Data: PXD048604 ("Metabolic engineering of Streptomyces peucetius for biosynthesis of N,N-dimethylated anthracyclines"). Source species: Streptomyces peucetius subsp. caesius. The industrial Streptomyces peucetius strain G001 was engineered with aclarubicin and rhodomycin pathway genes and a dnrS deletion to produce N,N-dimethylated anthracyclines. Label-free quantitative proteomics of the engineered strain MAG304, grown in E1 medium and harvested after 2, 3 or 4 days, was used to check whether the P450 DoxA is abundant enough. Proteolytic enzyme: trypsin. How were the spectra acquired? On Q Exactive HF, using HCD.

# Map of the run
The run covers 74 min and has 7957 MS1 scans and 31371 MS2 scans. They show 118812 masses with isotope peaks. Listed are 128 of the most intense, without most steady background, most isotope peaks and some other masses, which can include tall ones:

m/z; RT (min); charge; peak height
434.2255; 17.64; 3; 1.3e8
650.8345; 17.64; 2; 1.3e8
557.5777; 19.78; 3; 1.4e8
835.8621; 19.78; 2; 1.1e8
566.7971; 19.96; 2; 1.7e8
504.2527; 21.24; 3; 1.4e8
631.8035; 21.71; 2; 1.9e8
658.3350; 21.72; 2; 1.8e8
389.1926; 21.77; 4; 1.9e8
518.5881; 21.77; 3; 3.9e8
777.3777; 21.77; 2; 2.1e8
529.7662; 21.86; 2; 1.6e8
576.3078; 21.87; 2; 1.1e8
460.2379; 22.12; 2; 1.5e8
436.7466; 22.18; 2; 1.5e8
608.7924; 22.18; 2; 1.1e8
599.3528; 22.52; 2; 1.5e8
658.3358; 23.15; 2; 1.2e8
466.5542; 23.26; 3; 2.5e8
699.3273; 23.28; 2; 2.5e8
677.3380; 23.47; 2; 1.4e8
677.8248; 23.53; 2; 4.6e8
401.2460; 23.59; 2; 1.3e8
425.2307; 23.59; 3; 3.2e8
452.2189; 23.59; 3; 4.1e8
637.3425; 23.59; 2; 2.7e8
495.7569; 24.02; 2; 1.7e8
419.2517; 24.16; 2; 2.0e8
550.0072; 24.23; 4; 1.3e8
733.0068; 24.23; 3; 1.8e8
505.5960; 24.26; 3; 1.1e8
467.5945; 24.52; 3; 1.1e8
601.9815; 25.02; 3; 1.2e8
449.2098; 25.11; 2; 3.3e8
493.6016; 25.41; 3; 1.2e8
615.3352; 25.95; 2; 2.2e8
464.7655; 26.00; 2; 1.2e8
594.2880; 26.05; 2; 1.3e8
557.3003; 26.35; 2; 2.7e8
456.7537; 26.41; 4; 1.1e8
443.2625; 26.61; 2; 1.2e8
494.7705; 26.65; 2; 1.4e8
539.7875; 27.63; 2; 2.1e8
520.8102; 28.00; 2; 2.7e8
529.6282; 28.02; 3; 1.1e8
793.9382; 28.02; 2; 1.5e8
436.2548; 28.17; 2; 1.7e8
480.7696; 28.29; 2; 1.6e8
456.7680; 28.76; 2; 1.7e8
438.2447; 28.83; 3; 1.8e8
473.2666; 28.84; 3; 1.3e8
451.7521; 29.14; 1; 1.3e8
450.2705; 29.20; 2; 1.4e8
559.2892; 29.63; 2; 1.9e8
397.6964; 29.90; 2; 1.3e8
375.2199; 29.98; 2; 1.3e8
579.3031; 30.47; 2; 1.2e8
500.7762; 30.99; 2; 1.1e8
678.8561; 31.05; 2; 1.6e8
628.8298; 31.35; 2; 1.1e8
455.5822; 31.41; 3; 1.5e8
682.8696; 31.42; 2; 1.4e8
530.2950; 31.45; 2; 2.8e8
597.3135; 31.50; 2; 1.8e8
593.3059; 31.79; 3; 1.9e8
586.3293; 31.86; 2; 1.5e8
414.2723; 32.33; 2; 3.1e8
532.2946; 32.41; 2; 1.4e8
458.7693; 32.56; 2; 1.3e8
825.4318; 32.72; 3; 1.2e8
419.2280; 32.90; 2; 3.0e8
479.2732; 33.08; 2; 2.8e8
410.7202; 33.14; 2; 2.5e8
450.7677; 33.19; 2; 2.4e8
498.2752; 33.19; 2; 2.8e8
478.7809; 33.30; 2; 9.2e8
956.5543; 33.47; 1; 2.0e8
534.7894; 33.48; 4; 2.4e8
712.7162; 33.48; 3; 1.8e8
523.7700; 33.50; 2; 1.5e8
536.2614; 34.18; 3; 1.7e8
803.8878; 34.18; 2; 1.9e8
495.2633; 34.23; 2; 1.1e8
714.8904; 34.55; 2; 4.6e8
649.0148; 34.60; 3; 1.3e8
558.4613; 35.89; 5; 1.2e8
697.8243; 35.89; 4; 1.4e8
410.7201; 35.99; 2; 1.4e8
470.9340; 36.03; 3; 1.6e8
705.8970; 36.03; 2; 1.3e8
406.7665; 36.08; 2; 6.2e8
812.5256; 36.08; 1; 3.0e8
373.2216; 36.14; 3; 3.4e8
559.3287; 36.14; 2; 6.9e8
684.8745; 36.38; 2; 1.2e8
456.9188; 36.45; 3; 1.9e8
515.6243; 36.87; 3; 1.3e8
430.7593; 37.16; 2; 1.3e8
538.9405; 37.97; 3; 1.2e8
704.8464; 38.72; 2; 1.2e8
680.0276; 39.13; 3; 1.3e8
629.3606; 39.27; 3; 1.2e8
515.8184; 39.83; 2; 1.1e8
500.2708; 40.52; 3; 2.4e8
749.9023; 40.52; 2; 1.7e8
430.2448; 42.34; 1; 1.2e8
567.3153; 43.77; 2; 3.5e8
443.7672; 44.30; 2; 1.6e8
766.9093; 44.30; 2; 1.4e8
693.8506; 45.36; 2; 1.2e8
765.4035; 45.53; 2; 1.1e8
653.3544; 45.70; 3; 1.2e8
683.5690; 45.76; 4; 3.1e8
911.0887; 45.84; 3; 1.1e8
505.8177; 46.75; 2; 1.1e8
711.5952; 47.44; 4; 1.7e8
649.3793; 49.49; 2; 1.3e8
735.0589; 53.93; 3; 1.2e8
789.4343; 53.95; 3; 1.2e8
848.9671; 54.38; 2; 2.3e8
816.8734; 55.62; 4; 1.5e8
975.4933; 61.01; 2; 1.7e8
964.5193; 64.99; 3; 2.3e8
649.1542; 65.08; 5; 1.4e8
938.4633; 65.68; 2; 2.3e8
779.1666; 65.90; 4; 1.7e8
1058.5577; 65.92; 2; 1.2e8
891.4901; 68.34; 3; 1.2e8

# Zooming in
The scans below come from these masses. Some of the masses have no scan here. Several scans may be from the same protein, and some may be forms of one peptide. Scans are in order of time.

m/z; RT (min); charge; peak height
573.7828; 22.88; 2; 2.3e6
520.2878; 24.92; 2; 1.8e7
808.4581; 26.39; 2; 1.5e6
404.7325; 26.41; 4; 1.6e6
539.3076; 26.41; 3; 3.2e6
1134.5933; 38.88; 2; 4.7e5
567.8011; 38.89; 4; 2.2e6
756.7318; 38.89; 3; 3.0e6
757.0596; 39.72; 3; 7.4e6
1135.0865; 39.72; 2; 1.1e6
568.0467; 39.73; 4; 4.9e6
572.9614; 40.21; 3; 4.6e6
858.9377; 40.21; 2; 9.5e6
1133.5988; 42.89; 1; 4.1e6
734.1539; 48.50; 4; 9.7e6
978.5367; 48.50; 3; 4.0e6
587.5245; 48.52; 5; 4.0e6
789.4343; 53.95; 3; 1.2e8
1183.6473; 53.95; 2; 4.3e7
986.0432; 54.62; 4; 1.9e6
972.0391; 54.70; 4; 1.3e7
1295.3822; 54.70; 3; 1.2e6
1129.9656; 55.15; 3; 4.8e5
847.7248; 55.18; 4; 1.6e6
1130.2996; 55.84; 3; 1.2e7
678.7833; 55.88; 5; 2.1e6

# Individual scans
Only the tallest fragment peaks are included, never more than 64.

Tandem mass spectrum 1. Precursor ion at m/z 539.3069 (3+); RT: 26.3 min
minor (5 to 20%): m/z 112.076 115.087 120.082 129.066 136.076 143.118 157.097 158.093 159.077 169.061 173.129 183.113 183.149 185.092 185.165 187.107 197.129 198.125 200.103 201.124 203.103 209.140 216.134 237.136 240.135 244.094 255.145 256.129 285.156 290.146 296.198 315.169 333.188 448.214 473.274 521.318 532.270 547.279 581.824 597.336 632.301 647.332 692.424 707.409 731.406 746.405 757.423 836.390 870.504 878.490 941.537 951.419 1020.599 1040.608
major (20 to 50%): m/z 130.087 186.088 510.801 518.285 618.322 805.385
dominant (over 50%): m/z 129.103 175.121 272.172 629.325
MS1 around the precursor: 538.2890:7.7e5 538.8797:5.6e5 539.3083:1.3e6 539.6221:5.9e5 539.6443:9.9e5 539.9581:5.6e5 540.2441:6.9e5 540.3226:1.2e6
Fragment assignments: 629.325 is y(5), 175.121 is y(1), 941.537 is y(8), 185.092 is b(2)-H2O, 315.169 is y(5)++, 290.146 is y(2), 757.423 is y(6), 1040.608 is y(9), 746.405 is b(8), 707.409 is y(13)++, 203.103 is b(2), 158.093 is y(1)-NH3, 532.270 is y(4), 870.504 is y(7), 256.129 is b(3)-H2O
Assignment: TTASSKVAIKPLEDR (near certain)
From: Co-chaperonin GroES (groES, A0ABY6IA13)

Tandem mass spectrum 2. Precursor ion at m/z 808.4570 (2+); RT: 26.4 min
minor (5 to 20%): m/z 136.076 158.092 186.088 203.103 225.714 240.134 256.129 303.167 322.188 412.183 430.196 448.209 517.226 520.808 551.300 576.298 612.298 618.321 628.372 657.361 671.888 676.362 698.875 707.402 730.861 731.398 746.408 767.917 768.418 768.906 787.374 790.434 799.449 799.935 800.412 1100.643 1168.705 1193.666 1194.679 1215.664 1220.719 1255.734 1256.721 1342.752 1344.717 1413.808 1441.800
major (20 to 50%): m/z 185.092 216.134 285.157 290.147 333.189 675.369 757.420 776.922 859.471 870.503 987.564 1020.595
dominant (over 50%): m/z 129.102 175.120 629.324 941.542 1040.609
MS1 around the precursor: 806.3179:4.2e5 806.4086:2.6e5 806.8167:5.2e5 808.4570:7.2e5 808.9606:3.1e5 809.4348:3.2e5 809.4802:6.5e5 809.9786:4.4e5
The same neutral mass as scan 1, at another charge and at about the same time. Recurring here: scan 1's y(1), y(2), y(5), y(6), y(7), y(8), y(9) and y(13)++.
Fragment assignments: 941.542 is y(8), 1040.609 is y(9), 175.120 is y(1), 629.324 is y(5), 757.420 is y(6), 870.503 is y(7), 290.147 is y(2), 675.369 is b(7), 216.134 is SK internal, 185.092 is b(2)-H2O, 285.157 is SSK-H2O internal, 1168.705 is y(10), 256.129 is b(3)-H2O, 746.408 is b(8), 799.935 is prec-NH3++, 657.361 is b(7)-H2O, 1255.734 is y(11), 799.449 is prec-H2O++, 671.888 is y(12)++, 707.402 is y(13)++, 430.196 is b(5)-H2O, 303.167 is SSK internal, 203.103 is b(2), 1413.808 is y(13), 1441.800 is b(14), 448.209 is b(5), 520.808 is y(9)++, 628.372 is y(11)++, 576.298 is b(6), 158.092 is y(1)-NH3, 612.298 is y(5)-NH3
Assignment: TTASSKVAIKPLEDR (near certain)
From: Co-chaperonin GroES (groES, A0ABY6IA13)

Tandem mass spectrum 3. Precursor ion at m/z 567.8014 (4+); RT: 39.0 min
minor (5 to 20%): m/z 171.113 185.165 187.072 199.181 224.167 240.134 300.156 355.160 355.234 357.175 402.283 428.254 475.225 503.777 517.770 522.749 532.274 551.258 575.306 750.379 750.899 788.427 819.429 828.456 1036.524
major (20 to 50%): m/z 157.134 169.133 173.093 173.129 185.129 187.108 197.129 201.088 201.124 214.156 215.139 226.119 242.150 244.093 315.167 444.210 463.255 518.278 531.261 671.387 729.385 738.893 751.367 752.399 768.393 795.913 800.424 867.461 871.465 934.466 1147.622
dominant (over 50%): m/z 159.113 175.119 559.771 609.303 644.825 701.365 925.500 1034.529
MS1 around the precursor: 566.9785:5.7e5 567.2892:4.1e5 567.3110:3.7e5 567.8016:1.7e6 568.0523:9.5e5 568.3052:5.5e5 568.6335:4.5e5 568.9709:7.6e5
Fragment assignments: 559.771 is y(10)++, 644.825 is y(12)++, 609.303 is y(11)++, 175.119 is y(1), 701.365 is y(13)++, 531.261 is y(9)++, 800.424 is y(15)++, 867.461 is b(8), 768.393 is b(7), 751.367 is b(7)-NH3, 240.134 is b(2)-H2O, 551.258 is y(10)-NH3++, 355.160 is PQE internal, 475.225 is y(4), 750.379 is b(7)-H2O, 750.899 is y(14)++, 522.749 is y(9)-NH3++
Assignment: EKPQEGVVLAVGPGRFENGER (very likely)
From: Co-chaperonin GroES (groES, A0ABY6IA13)
Likely interfering peptide: LSGGELIYAEGPDKVR (3+, m/z 568.64): 201.124 is b(2), 315.167 is b(4), 402.283 is y(3), 444.210 is b(5), 671.387 is y(6), 871.465 is y(8), 1034.529 is y(9)

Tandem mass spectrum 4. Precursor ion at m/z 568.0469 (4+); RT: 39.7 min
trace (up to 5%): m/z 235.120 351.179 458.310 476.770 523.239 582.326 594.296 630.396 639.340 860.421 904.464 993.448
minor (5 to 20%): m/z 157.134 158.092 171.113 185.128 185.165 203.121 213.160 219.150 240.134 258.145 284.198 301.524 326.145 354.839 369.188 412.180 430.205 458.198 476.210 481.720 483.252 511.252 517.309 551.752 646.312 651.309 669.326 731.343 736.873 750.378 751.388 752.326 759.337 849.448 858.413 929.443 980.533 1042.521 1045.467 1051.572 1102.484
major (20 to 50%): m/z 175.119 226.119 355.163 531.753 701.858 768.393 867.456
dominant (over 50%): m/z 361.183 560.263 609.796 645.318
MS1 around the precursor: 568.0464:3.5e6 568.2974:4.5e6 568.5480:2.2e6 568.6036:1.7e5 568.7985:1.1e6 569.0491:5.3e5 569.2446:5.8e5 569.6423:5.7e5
Against scan 3, the neutral mass is about 0.98 Da heavier. The peaks in common include scan 3's b(7), b(8) and y(1). Moved by the same mass, divided by the ion's charge: scan 3's y(4) to 476.210, y(9)++ to 531.753, y(10)++ to 560.263, y(11)++ to 609.796, y(12)++ to 645.318.
Fragment assignments: 560.263 is y(10)++, 361.183 is y(3), 645.318 is y(12)++, 609.796 is y(11)++, 175.119 is y(1), 531.753 is y(9)++, 701.858 is y(13)++, 867.456 is b(8), 226.119 is PQ internal, 355.163 is PQE internal, 768.393 is b(7), 751.388 is y(14)++, 511.252 is PQEGV internal, 476.210 is y(4), 750.378 is b(7)-H2O, 185.128 is LA internal, 240.134 is b(2)-H2O, 849.448 is b(8)-H2O, 483.252 is b(4), 412.180 is PQEG internal, 157.134 is LA-CO internal, 258.145 is b(2), 185.165 is VL-CO internal, 551.752 is y(10)-NH3++, 354.839 is y(9)+++, 213.160 is VL internal, 752.326 is y(6), 1051.572 is b(10), 458.198 is y(4)-H2O, 651.309 is b(6)-H2O, 980.533 is b(9), 158.092 is y(1)-NH3, 669.326 is b(6), 284.198 is VLA internal, 1045.467 is y(9)-NH3, 1102.484 is y(10)-NH3, 171.113 is AV internal, 523.239 is y(9)-NH3++, 594.296 is b(5)-H2O
Assignment: EKPQEGVVLAVGPGRFEN(deam)GER (near certain)
From: Co-chaperonin GroES (groES, A0ABY6IA13)

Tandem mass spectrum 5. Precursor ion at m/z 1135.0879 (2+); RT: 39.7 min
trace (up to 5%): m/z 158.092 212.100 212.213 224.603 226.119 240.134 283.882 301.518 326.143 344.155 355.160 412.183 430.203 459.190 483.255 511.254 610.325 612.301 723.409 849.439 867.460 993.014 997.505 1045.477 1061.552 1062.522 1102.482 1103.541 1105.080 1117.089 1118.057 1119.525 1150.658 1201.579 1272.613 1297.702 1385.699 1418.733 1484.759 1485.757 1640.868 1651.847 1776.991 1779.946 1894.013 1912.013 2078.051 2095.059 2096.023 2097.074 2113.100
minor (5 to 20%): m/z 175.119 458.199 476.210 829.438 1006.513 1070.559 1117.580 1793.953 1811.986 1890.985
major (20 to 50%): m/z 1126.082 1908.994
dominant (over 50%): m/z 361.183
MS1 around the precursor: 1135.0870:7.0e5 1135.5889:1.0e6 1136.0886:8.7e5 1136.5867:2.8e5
The same neutral mass as scan 4, at another charge and at about the same time. Recurring here: scan 4's b(4), b(8), y(1), y(3) and y(4).
Fragment assignments: 361.183 is y(3), 1126.082 is prec-H2O++, 1908.994 is b(18), 175.119 is y(1), 476.210 is y(4), 1006.513 is y(19)++, 1890.985 is b(18)-H2O, 1070.559 is y(20)++, 829.438 is y(16)++, 1793.953 is b(17), 458.199 is y(4)-H2O, 1102.482 is y(10)-NH3, 226.119 is PQ internal, 355.160 is PQE internal, 2095.059 is b(20), 511.254 is PQEGV internal, 1061.552 is y(20)-H2O++, 1385.699 is y(13)-NH3, 1485.757 is y(14)-NH3 iso1, 610.325 is PQEGVV internal, 1484.759 is y(14)-NH3, 1119.525 is y(10), 459.190 is y(4)-NH3, 997.505 is y(19)-H2O++, 1272.613 is y(12)-NH3, 158.092 is y(1)-NH3, 240.134 is b(2)-H2O, 2078.051 is b(20)-NH3, 412.183 is PQEG internal, 483.255 is b(4), 1201.579 is y(11)-NH3, 612.301 is b(5), 344.155 is y(3)-NH3, 867.460 is b(8), 849.439 is b(8)-H2O, 1150.658 is b(11), 1045.477 is y(9)-NH3
Assignment: EKPQEGVVLAVGPGRFEN(deam)GER (very likely)
From: Co-chaperonin GroES (groES, A0ABY6IA13)

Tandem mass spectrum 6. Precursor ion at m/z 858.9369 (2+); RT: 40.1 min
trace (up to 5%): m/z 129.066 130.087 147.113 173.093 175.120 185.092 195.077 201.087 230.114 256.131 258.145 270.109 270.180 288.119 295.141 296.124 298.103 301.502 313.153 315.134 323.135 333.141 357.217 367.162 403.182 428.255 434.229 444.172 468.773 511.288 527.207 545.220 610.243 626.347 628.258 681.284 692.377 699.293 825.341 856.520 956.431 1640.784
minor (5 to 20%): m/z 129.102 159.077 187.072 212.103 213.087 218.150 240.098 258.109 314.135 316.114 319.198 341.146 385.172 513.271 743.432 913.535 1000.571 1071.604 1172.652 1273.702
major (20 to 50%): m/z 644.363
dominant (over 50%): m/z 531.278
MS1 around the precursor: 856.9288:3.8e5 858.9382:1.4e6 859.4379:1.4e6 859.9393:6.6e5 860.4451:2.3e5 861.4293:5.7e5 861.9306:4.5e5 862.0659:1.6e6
Fragment assignments: 531.278 is y(5), 644.363 is y(6), 1000.571 is y(10), 319.198 is y(3), 187.072 is b(2), 913.535 is y(9), 316.114 is b(3), 1071.604 is y(11), 159.077 is a(2), 240.098 is EQ-H2O internal, 1172.652 is y(12), 743.432 is y(7), 258.109 is EQ internal, 513.271 is y(5)-H2O, 1273.702 is y(13), 385.172 is PDTA internal, 314.135 is PDT internal, 212.103 is QT-H2O internal, 213.087 is PD internal, 129.102 is y(1)-H2O, 218.150 is y(2), 147.113 is y(1), 230.114 is QT internal, 201.087 is AE internal, 296.124 is PDT-H2O internal, 545.220 is b(5), 444.172 is b(4), 699.293 is b(7)-H2O, 185.092 is PD-CO internal, 628.258 is b(6)-H2O, 434.229 is y(4), 130.087 is y(1)-NH3, 298.103 is b(3)-H2O, 288.119 is a(3), 856.520 is y(8), 527.207 is b(5)-H2O, 258.145 is SGL internal, 270.180 is GLV internal, 626.347 is y(6)-H2O, 173.093 is TA internal, 956.431 is b(10)-H2O, 692.377 is y(14)-H2O++
Assignment: DAEQTTASGLVIPDTAK (near certain)
From: Co-chaperonin GroES (groES, A0ABY6IA13)

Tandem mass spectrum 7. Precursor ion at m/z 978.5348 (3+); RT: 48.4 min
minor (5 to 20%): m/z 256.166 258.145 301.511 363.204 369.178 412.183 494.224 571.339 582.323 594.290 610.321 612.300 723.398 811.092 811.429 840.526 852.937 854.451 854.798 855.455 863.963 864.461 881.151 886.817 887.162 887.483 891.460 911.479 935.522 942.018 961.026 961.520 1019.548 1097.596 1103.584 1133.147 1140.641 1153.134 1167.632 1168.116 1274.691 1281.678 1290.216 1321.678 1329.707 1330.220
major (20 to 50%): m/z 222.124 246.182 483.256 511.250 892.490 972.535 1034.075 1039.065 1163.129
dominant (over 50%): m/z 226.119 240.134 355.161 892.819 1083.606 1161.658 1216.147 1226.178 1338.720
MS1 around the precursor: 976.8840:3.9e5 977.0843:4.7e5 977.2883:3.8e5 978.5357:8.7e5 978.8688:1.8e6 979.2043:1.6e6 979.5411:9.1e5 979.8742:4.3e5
Compared with scan 3, this peptide measures about 665.41 Da heavier. Shifted by that mass, divided by the ion's charge: that scan's y(1) to 840.526 (y(7) here), y(4) to 1140.641 (y(10) here), y(9)++ to 863.963 (y(15)++ here), y(10)++ to 892.490 (y(16)++ here), y(11)++ to 942.018 (y(17)++ here).
Fragment assignments: 240.134 is b(2)-H2O, 1338.720 is y(25)++, 226.119 is PQ internal, 892.819 is y(25)+++, 1161.658 is y(22)++, 1226.178 is y(23)++, 355.161 is PQE internal, 1083.606 is y(20)++, 246.182 is y(2), 1034.075 is y(19)++, 892.490 is y(16)++, 511.250 is PQEGV internal, 972.535 is prec-H2O+++, 483.256 is b(4), 412.183 is PQEG internal, 942.018 is y(17)++, 1330.220 is y(25)-NH3++, 1290.216 is y(24)++, 610.321 is PQEGVV internal, 1133.147 is y(21)++, 855.455 is y(15)-NH3++, 935.522 is y(26)+++, 1140.641 is y(10), 571.339 is y(5), 612.300 is b(5), 1281.678 is y(24)-NH3++, 1153.134 is y(22)-NH3++, 1329.707 is y(25)-H2O++, 864.461 is y(15)++ iso1, 258.145 is b(2), 256.166 is GVV internal, 594.290 is b(5)-H2O, 840.526 is y(7), 863.963 is y(15)++
Assignment: EKPQEGVVLAVGPGRFENGERLPLDVK (near certain)
From: Co-chaperonin GroES (groES, A0ABY6IA13)

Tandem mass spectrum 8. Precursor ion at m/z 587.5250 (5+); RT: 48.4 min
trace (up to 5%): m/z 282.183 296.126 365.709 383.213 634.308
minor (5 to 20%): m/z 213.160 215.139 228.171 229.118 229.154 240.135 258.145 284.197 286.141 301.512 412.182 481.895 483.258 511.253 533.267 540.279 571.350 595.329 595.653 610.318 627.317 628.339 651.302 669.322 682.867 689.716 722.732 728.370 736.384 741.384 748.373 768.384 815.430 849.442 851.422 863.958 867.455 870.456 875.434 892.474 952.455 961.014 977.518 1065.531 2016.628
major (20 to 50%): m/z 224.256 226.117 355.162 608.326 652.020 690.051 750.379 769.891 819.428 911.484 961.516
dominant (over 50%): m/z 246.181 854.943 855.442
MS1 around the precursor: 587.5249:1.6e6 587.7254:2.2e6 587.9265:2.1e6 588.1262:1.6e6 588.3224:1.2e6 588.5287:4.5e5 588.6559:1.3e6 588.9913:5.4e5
Same neutral mass as scan 7, in a different charge state and at about the same time. Shared peaks include scan 7's b(2), b(4), y(2), y(5), y(15)++ and y(16)++.
Fragment assignments: 246.181 is y(2), 855.442 is y(15)-NH3++, 652.020 is y(18)+++, 750.379 is b(7)-H2O, 355.162 is PQE internal, 628.339 is y(17)+++, 849.442 is b(8)-H2O, 511.253 is PQEGV internal, 768.384 is b(7), 412.182 is PQEG internal, 867.455 is b(8), 595.329 is y(16)+++, 977.518 is y(18)++, 240.135 is b(2)-H2O, 689.716 is y(19)+++, 228.171 is y(2)-H2O, 571.350 is y(5), 286.141 is EGV internal, 651.302 is b(6)-H2O, 892.474 is y(16)++, 610.318 is PQEGVV internal, 258.145 is b(2), 722.732 is y(20)+++, 483.258 is b(4), 863.958 is y(15)++, 284.197 is VLA internal, 669.322 is b(6), 815.430 is y(14)++, 229.154 is y(2)-NH3
Assignment: EKPQEGVVLAVGPGRFENGERLPLDVK (very likely)
From: Co-chaperonin GroES (groES, A0ABY6IA13)

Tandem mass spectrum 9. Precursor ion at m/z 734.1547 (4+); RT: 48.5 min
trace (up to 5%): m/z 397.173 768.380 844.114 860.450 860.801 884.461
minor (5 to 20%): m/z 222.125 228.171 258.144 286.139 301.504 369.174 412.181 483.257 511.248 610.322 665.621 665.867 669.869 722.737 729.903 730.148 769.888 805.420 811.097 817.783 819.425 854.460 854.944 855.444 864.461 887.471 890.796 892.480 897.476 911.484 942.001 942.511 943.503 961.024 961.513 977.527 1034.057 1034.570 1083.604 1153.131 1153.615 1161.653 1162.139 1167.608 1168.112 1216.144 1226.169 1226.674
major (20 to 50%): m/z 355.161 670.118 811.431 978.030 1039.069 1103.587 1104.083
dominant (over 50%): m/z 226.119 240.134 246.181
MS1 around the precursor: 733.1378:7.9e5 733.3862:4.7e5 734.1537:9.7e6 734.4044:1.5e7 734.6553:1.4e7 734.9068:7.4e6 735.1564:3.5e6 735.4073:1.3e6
The same neutral mass as scan 8, at another charge and at about the same time. Shared peaks include scan 8's b(2), b(4), b(7), y(2), y(16)++, y(18)++ and y(20)+++.
Fragment assignments: 246.181 is y(2), 240.134 is b(2)-H2O, 355.161 is PQE internal, 670.118 is y(25)++++ iso1, 978.030 is y(18)++ iso1, 892.480 is y(16)++, 1226.674 is y(23)++ iso1, 977.527 is y(18)++, 942.511 is y(17)++ iso1, 511.248 is PQEGV internal, 669.869 is y(25)++++, 1083.604 is y(20)++, 483.257 is b(4), 1034.057 is y(19)++, 228.171 is y(2)-H2O, 855.444 is y(15)-NH3++, 1226.169 is y(23)++, 942.001 is y(17)++, 729.903 is prec-NH3++++, 412.181 is PQEG internal, 722.737 is y(20)+++, 1161.653 is y(22)++, 817.783 is y(23)+++, 610.322 is PQEGVV internal, 897.476 is b(17)++, 730.148 is prec-NH3++++ iso1, 286.139 is EGV internal, 258.144 is b(2), 1153.131 is y(22)-NH3++, 768.380 is b(7)
Assignment: EKPQEGVVLAVGPGRFENGERLPLDVK (very likely)
From: Co-chaperonin GroES (groES, A0ABY6IA13)

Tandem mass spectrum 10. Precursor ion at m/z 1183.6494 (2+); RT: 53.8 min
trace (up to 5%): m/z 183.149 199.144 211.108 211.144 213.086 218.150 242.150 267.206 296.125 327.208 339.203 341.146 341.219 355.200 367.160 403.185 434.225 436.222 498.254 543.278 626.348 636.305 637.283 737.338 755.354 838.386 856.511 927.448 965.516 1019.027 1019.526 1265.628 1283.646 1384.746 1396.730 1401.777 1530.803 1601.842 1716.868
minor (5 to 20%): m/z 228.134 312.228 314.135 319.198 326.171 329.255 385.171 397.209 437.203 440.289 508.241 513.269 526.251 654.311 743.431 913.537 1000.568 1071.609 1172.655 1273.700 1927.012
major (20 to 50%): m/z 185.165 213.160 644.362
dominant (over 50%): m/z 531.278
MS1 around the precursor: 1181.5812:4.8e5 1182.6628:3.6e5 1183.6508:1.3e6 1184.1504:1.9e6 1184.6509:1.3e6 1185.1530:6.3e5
Against scan 6, the neutral mass is about 649.42 Da heavier. Shared peaks include scan 6's y(6), y(7), y(8), y(9), y(10), y(11), y(12) and y(13).
Fragment assignments: 531.278 is y(5), 213.160 is b(2), 185.165 is a(2), 644.362 is y(6), 228.134 is VQ internal, 319.198 is y(3), 326.171 is PLD internal, 1927.012 is y(19), 312.228 is b(3), 1000.568 is y(10), 1273.700 is y(13), 526.251 is PLDAE internal, 1172.655 is y(12), 513.269 is y(5)-H2O, 743.431 is y(7), 654.311 is PLDAEQ internal, 913.537 is y(9), 385.171 is PDTA internal, 1071.609 is y(11), 314.135 is PDT internal, 397.209 is PLDA internal, 440.289 is b(4), 1530.803 is y(15), 183.149 is PL-CO internal, 1601.842 is y(16), 434.225 is y(4), 211.144 is PL internal, 218.150 is y(2), 1716.868 is y(17), 1384.746 is y(14)-NH3, 213.086 is PD internal, 339.203 is QPL internal, 1019.526 is y(20)-NH3++, 626.348 is y(6)-H2O, 296.125 is PDT-H2O internal, 199.144 is VV internal, 1019.027 is y(20)-H2O++, 856.511 is y(8)
Assignment: IVVQPLDAEQTTASGLVIPDTAK (near certain)
From: Co-chaperonin GroES (groES, A0ABY6IA13)

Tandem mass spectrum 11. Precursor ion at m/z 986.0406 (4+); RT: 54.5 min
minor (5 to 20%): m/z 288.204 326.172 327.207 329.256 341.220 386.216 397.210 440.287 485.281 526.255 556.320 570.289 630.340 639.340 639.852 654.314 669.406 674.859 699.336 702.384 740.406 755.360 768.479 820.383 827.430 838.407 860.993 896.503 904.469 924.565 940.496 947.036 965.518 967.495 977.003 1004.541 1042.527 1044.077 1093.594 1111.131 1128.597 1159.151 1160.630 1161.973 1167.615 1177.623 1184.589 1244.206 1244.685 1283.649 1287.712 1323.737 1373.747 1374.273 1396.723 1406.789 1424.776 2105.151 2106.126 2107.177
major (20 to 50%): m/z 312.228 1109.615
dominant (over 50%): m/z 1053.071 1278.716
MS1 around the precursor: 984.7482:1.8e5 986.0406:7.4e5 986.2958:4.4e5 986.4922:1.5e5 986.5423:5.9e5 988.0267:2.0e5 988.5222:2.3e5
Fragment assignments: 1278.716 is y(13), 312.228 is b(3), 440.287 is b(4), 386.216 is y(4), 1244.685 is y(24)++, 326.172 is PLD internal, 556.320 is y(6), 654.314 is PLDAEQ internal, 526.255 is PLDAE internal, 2106.126 is y(20), 1323.737 is y(26)++, 1424.776 is y(28)++, 669.406 is y(7), 768.479 is y(8), 639.852 is y(13)++, 485.281 is y(5), 1406.789 is y(14), 397.210 is PLDA internal, 924.565 is y(10), 1374.273 is y(27)++, 341.220 is LAVG internal, 1093.594 is b(10), 740.406 is y(21)+++, 965.518 is b(9), 1177.623 is b(11)-NH3
Assignment: IVVQPLDAEQTTASGLVIPDTAK(cm)EKPQEGVVLAVGPGR (long shot); or IVVQPLDAEQTTASGLVIPDTAKEK(cm)PQEGVVLAVGPGR (long shot)
The site of the modification is ambiguous.
From: Co-chaperonin GroES (groES, A0ABY6IA13), if the peptide is right

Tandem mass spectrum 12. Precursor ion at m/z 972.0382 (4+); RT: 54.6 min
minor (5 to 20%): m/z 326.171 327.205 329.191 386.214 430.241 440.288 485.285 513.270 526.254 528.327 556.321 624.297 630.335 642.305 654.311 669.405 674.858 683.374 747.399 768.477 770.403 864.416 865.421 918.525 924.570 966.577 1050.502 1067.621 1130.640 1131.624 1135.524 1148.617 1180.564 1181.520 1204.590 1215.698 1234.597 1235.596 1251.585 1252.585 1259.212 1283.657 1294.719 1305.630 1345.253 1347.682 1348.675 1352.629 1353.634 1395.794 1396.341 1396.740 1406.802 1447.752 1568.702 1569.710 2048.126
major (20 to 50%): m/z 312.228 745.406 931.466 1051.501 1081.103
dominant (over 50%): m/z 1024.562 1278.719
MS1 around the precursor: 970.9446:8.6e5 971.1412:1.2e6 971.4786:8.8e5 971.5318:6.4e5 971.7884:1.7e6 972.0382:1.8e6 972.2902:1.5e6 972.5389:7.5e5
Fragment assignments: 1024.562 is y(20)++, 1278.719 is y(13), 1081.103 is y(21)++, 312.228 is b(3), 1148.617 is y(34)+++, 1259.212 is y(25)++, 1130.640 is y(22)++, 386.214 is y(4), 326.171 is PLD internal, 440.288 is b(4), 683.374 is y(20)+++, 918.525 is y(18)++, 1215.698 is y(24)++, 526.254 is PLDAE internal, 654.311 is PLDAEQ internal, 768.477 is y(8), 669.405 is y(7), 513.270 is PDTAK internal, 1406.802 is y(14), 556.321 is y(6), 2048.126 is b(20), 924.570 is y(10), 1345.253 is y(27)++, 329.191 is y(3), 485.285 is y(5), 1294.719 is y(26)++, 1395.794 is y(28)++, 327.205 is VVQ internal
Assignment: IVVQPLDAEQTTASGLVIPDTAKEKPQEGVVLAVGPGR at M+2 (very likely)
From: Co-chaperonin GroES (groES, A0ABY6IA13)

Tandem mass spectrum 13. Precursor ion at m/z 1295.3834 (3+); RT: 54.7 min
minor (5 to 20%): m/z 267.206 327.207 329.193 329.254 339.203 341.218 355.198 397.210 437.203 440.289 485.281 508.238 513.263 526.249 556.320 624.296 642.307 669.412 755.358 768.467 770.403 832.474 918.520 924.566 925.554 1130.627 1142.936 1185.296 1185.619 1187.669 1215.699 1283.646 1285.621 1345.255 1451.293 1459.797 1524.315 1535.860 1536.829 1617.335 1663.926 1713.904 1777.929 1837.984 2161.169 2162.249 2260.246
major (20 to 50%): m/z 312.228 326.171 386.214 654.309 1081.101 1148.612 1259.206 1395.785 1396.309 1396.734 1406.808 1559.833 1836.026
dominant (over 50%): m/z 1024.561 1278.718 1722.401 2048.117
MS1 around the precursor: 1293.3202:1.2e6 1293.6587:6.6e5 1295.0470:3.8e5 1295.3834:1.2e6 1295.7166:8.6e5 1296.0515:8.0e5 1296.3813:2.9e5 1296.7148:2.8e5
Fragment assignments: 1278.718 is y(13), 1024.561 is y(20)++, 2048.117 is b(20), 1722.401 is y(34)++, 312.228 is b(3), 326.171 is PLD internal, 386.214 is y(4), 1559.833 is y(31)++, 1259.206 is y(25)++, 1395.785 is y(28)++, 1836.026 is b(18), 654.309 is PLDAEQ internal, 1081.101 is y(21)++, 1406.808 is y(14), 1215.699 is y(24)++, 924.566 is y(10), 526.249 is PLDAE internal, 1345.255 is y(27)++, 440.289 is b(4), 918.520 is y(18)++, 397.210 is PLDA internal, 1524.315 is y(30)++, 1535.860 is y(15), 669.412 is y(7), 556.320 is y(6), 341.218 is LAVG internal, 1459.797 is y(29)++, 642.307 is PDTAKE internal, 768.467 is y(8), 2161.169 is y(21), 1130.627 is y(22)++, 1617.335 is y(32)++, 485.281 is y(5), 1713.904 is y(34)-NH3++, 1663.926 is y(16), 832.474 is y(16)++, 513.263 is PDTAK internal, 1451.293 is y(29)-NH3++, 355.198 is EKP internal, 339.203 is QPL internal, 329.193 is y(3), 1777.929 is y(35)-NH3++, 2260.246 is y(22)
Assignment: IVVQPLDAEQTTASGLVIPDTAKEKPQEGVVLAVGPGR at M+1 (near certain)
From: Co-chaperonin GroES (groES, A0ABY6IA13)

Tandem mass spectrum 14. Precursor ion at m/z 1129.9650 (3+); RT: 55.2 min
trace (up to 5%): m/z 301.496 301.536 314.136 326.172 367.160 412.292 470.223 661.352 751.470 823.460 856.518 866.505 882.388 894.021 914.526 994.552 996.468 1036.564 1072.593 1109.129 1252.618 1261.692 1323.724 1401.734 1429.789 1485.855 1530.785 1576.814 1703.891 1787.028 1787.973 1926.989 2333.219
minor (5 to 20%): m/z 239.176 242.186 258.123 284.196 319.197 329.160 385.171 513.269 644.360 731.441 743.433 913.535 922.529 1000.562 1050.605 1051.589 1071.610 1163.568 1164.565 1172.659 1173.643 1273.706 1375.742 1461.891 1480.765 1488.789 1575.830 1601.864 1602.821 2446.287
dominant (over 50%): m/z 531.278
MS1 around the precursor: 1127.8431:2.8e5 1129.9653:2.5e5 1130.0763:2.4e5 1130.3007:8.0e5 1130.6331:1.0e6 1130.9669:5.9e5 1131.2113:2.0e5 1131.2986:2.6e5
Compared with scan 10, the neutral mass is about 1021.59 Da heavier. Shared peaks include that scan's y(9), y(10), y(11), y(12), y(13), y(15), y(16) and y(19). Shifted by that mass: scan 10's b(4) to 1461.891 (b(13) here).
Fragment assignments: 531.278 is y(5), 644.360 is y(6), 1488.789 is y(28)++, 242.186 is IK internal, 319.197 is y(3), 1000.562 is y(10), 284.196 is b(3), 1071.610 is y(11), 1273.706 is y(13), 743.433 is y(7), 1172.659 is y(12), 1461.891 is b(13), 913.535 is y(9), 513.269 is y(5)-H2O, 1601.864 is y(16), 385.171 is PDTA internal, 731.441 is b(13)++, 894.021 is b(16)++, 1261.692 is y(24)++, 1401.734 is y(14), 751.470 is b(7), 314.136 is PDT internal, 866.505 is b(8), 1926.989 is y(19), 1787.028 is b(16), 326.172 is PLD internal, 412.292 is b(4), 856.518 is y(8), 1530.785 is y(15)
Assignment: VAIKPLEDRIVVQPLDAEQTTASGLVIPDTAK (near certain)
From: Co-chaperonin GroES (groES, A0ABY6IA13)

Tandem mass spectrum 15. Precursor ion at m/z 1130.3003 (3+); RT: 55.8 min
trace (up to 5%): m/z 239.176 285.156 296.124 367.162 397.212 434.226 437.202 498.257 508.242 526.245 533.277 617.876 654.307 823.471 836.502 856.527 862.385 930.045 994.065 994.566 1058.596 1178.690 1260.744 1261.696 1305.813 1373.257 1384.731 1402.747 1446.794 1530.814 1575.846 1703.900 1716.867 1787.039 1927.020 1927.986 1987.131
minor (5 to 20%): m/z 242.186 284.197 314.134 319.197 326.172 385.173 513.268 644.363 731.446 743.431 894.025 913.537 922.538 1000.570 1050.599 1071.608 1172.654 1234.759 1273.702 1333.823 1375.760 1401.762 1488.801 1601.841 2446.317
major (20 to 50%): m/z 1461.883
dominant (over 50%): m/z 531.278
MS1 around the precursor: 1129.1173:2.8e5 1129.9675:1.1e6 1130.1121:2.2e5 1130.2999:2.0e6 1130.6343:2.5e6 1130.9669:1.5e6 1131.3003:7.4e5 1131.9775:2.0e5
Fragment assignments: 531.278 is y(5), 1461.883 is b(13), 644.363 is y(6), 1000.570 is y(10), 242.186 is IK internal, 319.197 is y(3), 1172.654 is y(12), 1488.801 is y(28)++, 1273.702 is y(13), 1333.823 is b(12), 1071.608 is y(11), 743.431 is y(7), 913.537 is y(9), 513.268 is y(5)-H2O, 731.446 is b(13)++, 326.172 is PLD internal, 284.197 is b(3), 1234.759 is b(11), 385.173 is PDTA internal, 1601.841 is y(16), 894.025 is b(16)++, 1401.762 is y(14), 314.134 is PDT internal, 1927.020 is y(19), 654.307 is PLDAEQ internal, 1787.039 is b(16), 994.566 is b(18)++ iso1, 1530.814 is y(15), 1384.731 is y(14)-NH3, 434.226 is y(4), 1987.131 is b(18), 617.876 is b(11)++, 1261.696 is y(24)++, 397.212 is PLDA internal, 994.065 is b(18)++, 1716.867 is y(17), 296.124 is PDT-H2O internal
Assignment: VAIKPLEDRIVVQPLDAEQTTASGLVIPDTAK at M+1 (near certain)
From: Co-chaperonin GroES (groES, A0ABY6IA13)

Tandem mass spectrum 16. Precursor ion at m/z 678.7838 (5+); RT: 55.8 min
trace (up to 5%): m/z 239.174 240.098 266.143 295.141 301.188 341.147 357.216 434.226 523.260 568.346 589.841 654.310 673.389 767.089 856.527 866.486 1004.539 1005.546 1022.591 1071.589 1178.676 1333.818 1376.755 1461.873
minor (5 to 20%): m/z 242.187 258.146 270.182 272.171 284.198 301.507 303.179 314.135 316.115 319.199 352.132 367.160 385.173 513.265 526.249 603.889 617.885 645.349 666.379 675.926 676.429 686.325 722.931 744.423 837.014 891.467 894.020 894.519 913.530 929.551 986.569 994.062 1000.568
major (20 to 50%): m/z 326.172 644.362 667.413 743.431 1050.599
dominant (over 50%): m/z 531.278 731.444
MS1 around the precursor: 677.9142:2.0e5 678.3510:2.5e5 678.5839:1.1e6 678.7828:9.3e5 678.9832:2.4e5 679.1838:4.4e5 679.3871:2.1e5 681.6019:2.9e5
Fragment assignments: 531.278 is y(5), 731.444 is b(13)++, 644.362 is y(6), 743.431 is y(7), 667.413 is b(12)++, 326.172 is PLD internal, 617.885 is b(11)++, 319.199 is y(3), 913.530 is y(9), 1000.568 is y(10), 894.519 is b(16)++ iso1, 994.062 is b(18)++, 513.265 is y(5)-H2O, 314.135 is PDT internal, 242.187 is IK internal, 894.020 is b(16)++, 929.551 is b(17)++, 385.173 is PDTA internal, 316.115 is DAE internal, 284.198 is b(3), 722.931 is b(13)-NH3++, 258.146 is SGL internal, 270.182 is GLV internal, 526.249 is PLDAE internal, 266.143 is y(5)++, 654.310 is PLDAEQ internal, 357.216 is SGLV internal, 856.527 is y(8), 1461.873 is b(13), 1071.589 is y(11), 1022.591 is b(9), 866.486 is b(8), 568.346 is b(10)++, 1333.818 is b(12), 301.188 is y(3)-H2O, 434.226 is y(4)
Assignment: VAIKPLEDRIVVQPLDAEQTTASGLVIPDTAK at M+2 (near certain)
From: Co-chaperonin GroES (groES, A0ABY6IA13)

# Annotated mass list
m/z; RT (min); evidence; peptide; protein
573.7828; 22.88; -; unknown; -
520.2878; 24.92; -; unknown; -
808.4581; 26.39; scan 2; TTASSKVAIKPLEDR; groES
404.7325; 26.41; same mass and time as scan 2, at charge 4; TTASSKVAIKPLEDR; groES
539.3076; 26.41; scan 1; TTASSKVAIKPLEDR; groES
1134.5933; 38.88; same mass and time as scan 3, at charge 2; EKPQEGVVLAVGPGRFENGER; groES
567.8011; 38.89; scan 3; EKPQEGVVLAVGPGRFENGER; groES
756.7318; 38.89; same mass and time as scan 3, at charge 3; EKPQEGVVLAVGPGRFENGER; groES
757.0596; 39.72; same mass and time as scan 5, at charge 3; EKPQEGVVLAVGPGRFEN(deam)GER; groES
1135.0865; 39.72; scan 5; EKPQEGVVLAVGPGRFEN(deam)GER; groES
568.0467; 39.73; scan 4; EKPQEGVVLAVGPGRFEN(deam)GER; groES
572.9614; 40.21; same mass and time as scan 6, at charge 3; DAEQTTASGLVIPDTAK; groES
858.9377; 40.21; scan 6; DAEQTTASGLVIPDTAK; groES
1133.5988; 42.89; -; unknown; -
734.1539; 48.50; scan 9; EKPQEGVVLAVGPGRFENGERLPLDVK; groES
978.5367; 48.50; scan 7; EKPQEGVVLAVGPGRFENGERLPLDVK; groES
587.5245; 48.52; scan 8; EKPQEGVVLAVGPGRFENGERLPLDVK; groES
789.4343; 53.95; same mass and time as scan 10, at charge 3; IVVQPLDAEQTTASGLVIPDTAK; groES
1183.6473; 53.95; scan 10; IVVQPLDAEQTTASGLVIPDTAK; groES
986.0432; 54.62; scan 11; IVVQPLDAEQTTASGLVIPDTAK(cm)EKPQEGVVLAVGPGR (only a guess); groES, if the peptide is right
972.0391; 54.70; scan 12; IVVQPLDAEQTTASGLVIPDTAKEKPQEGVVLAVGPGR at M+2; groES
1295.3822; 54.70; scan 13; IVVQPLDAEQTTASGLVIPDTAKEKPQEGVVLAVGPGR at M+1; groES
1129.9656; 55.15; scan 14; VAIKPLEDRIVVQPLDAEQTTASGLVIPDTAK; groES
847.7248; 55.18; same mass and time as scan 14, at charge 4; VAIKPLEDRIVVQPLDAEQTTASGLVIPDTAK; groES
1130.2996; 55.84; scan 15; VAIKPLEDRIVVQPLDAEQTTASGLVIPDTAK at M+1; groES
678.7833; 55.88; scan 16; VAIKPLEDRIVVQPLDAEQTTASGLVIPDTAK at M+2; groES

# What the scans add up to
- Scans 1, 2, 3, 4, 5, 6, 7, 8, 9, 10, 12, 13, 14, 15 and 16: 7 peptides of Co-chaperonin GroES (groES, A0ABY6IA13). These scans cover residues 2-66 of its 102 residues. Scan 11 may belong here too.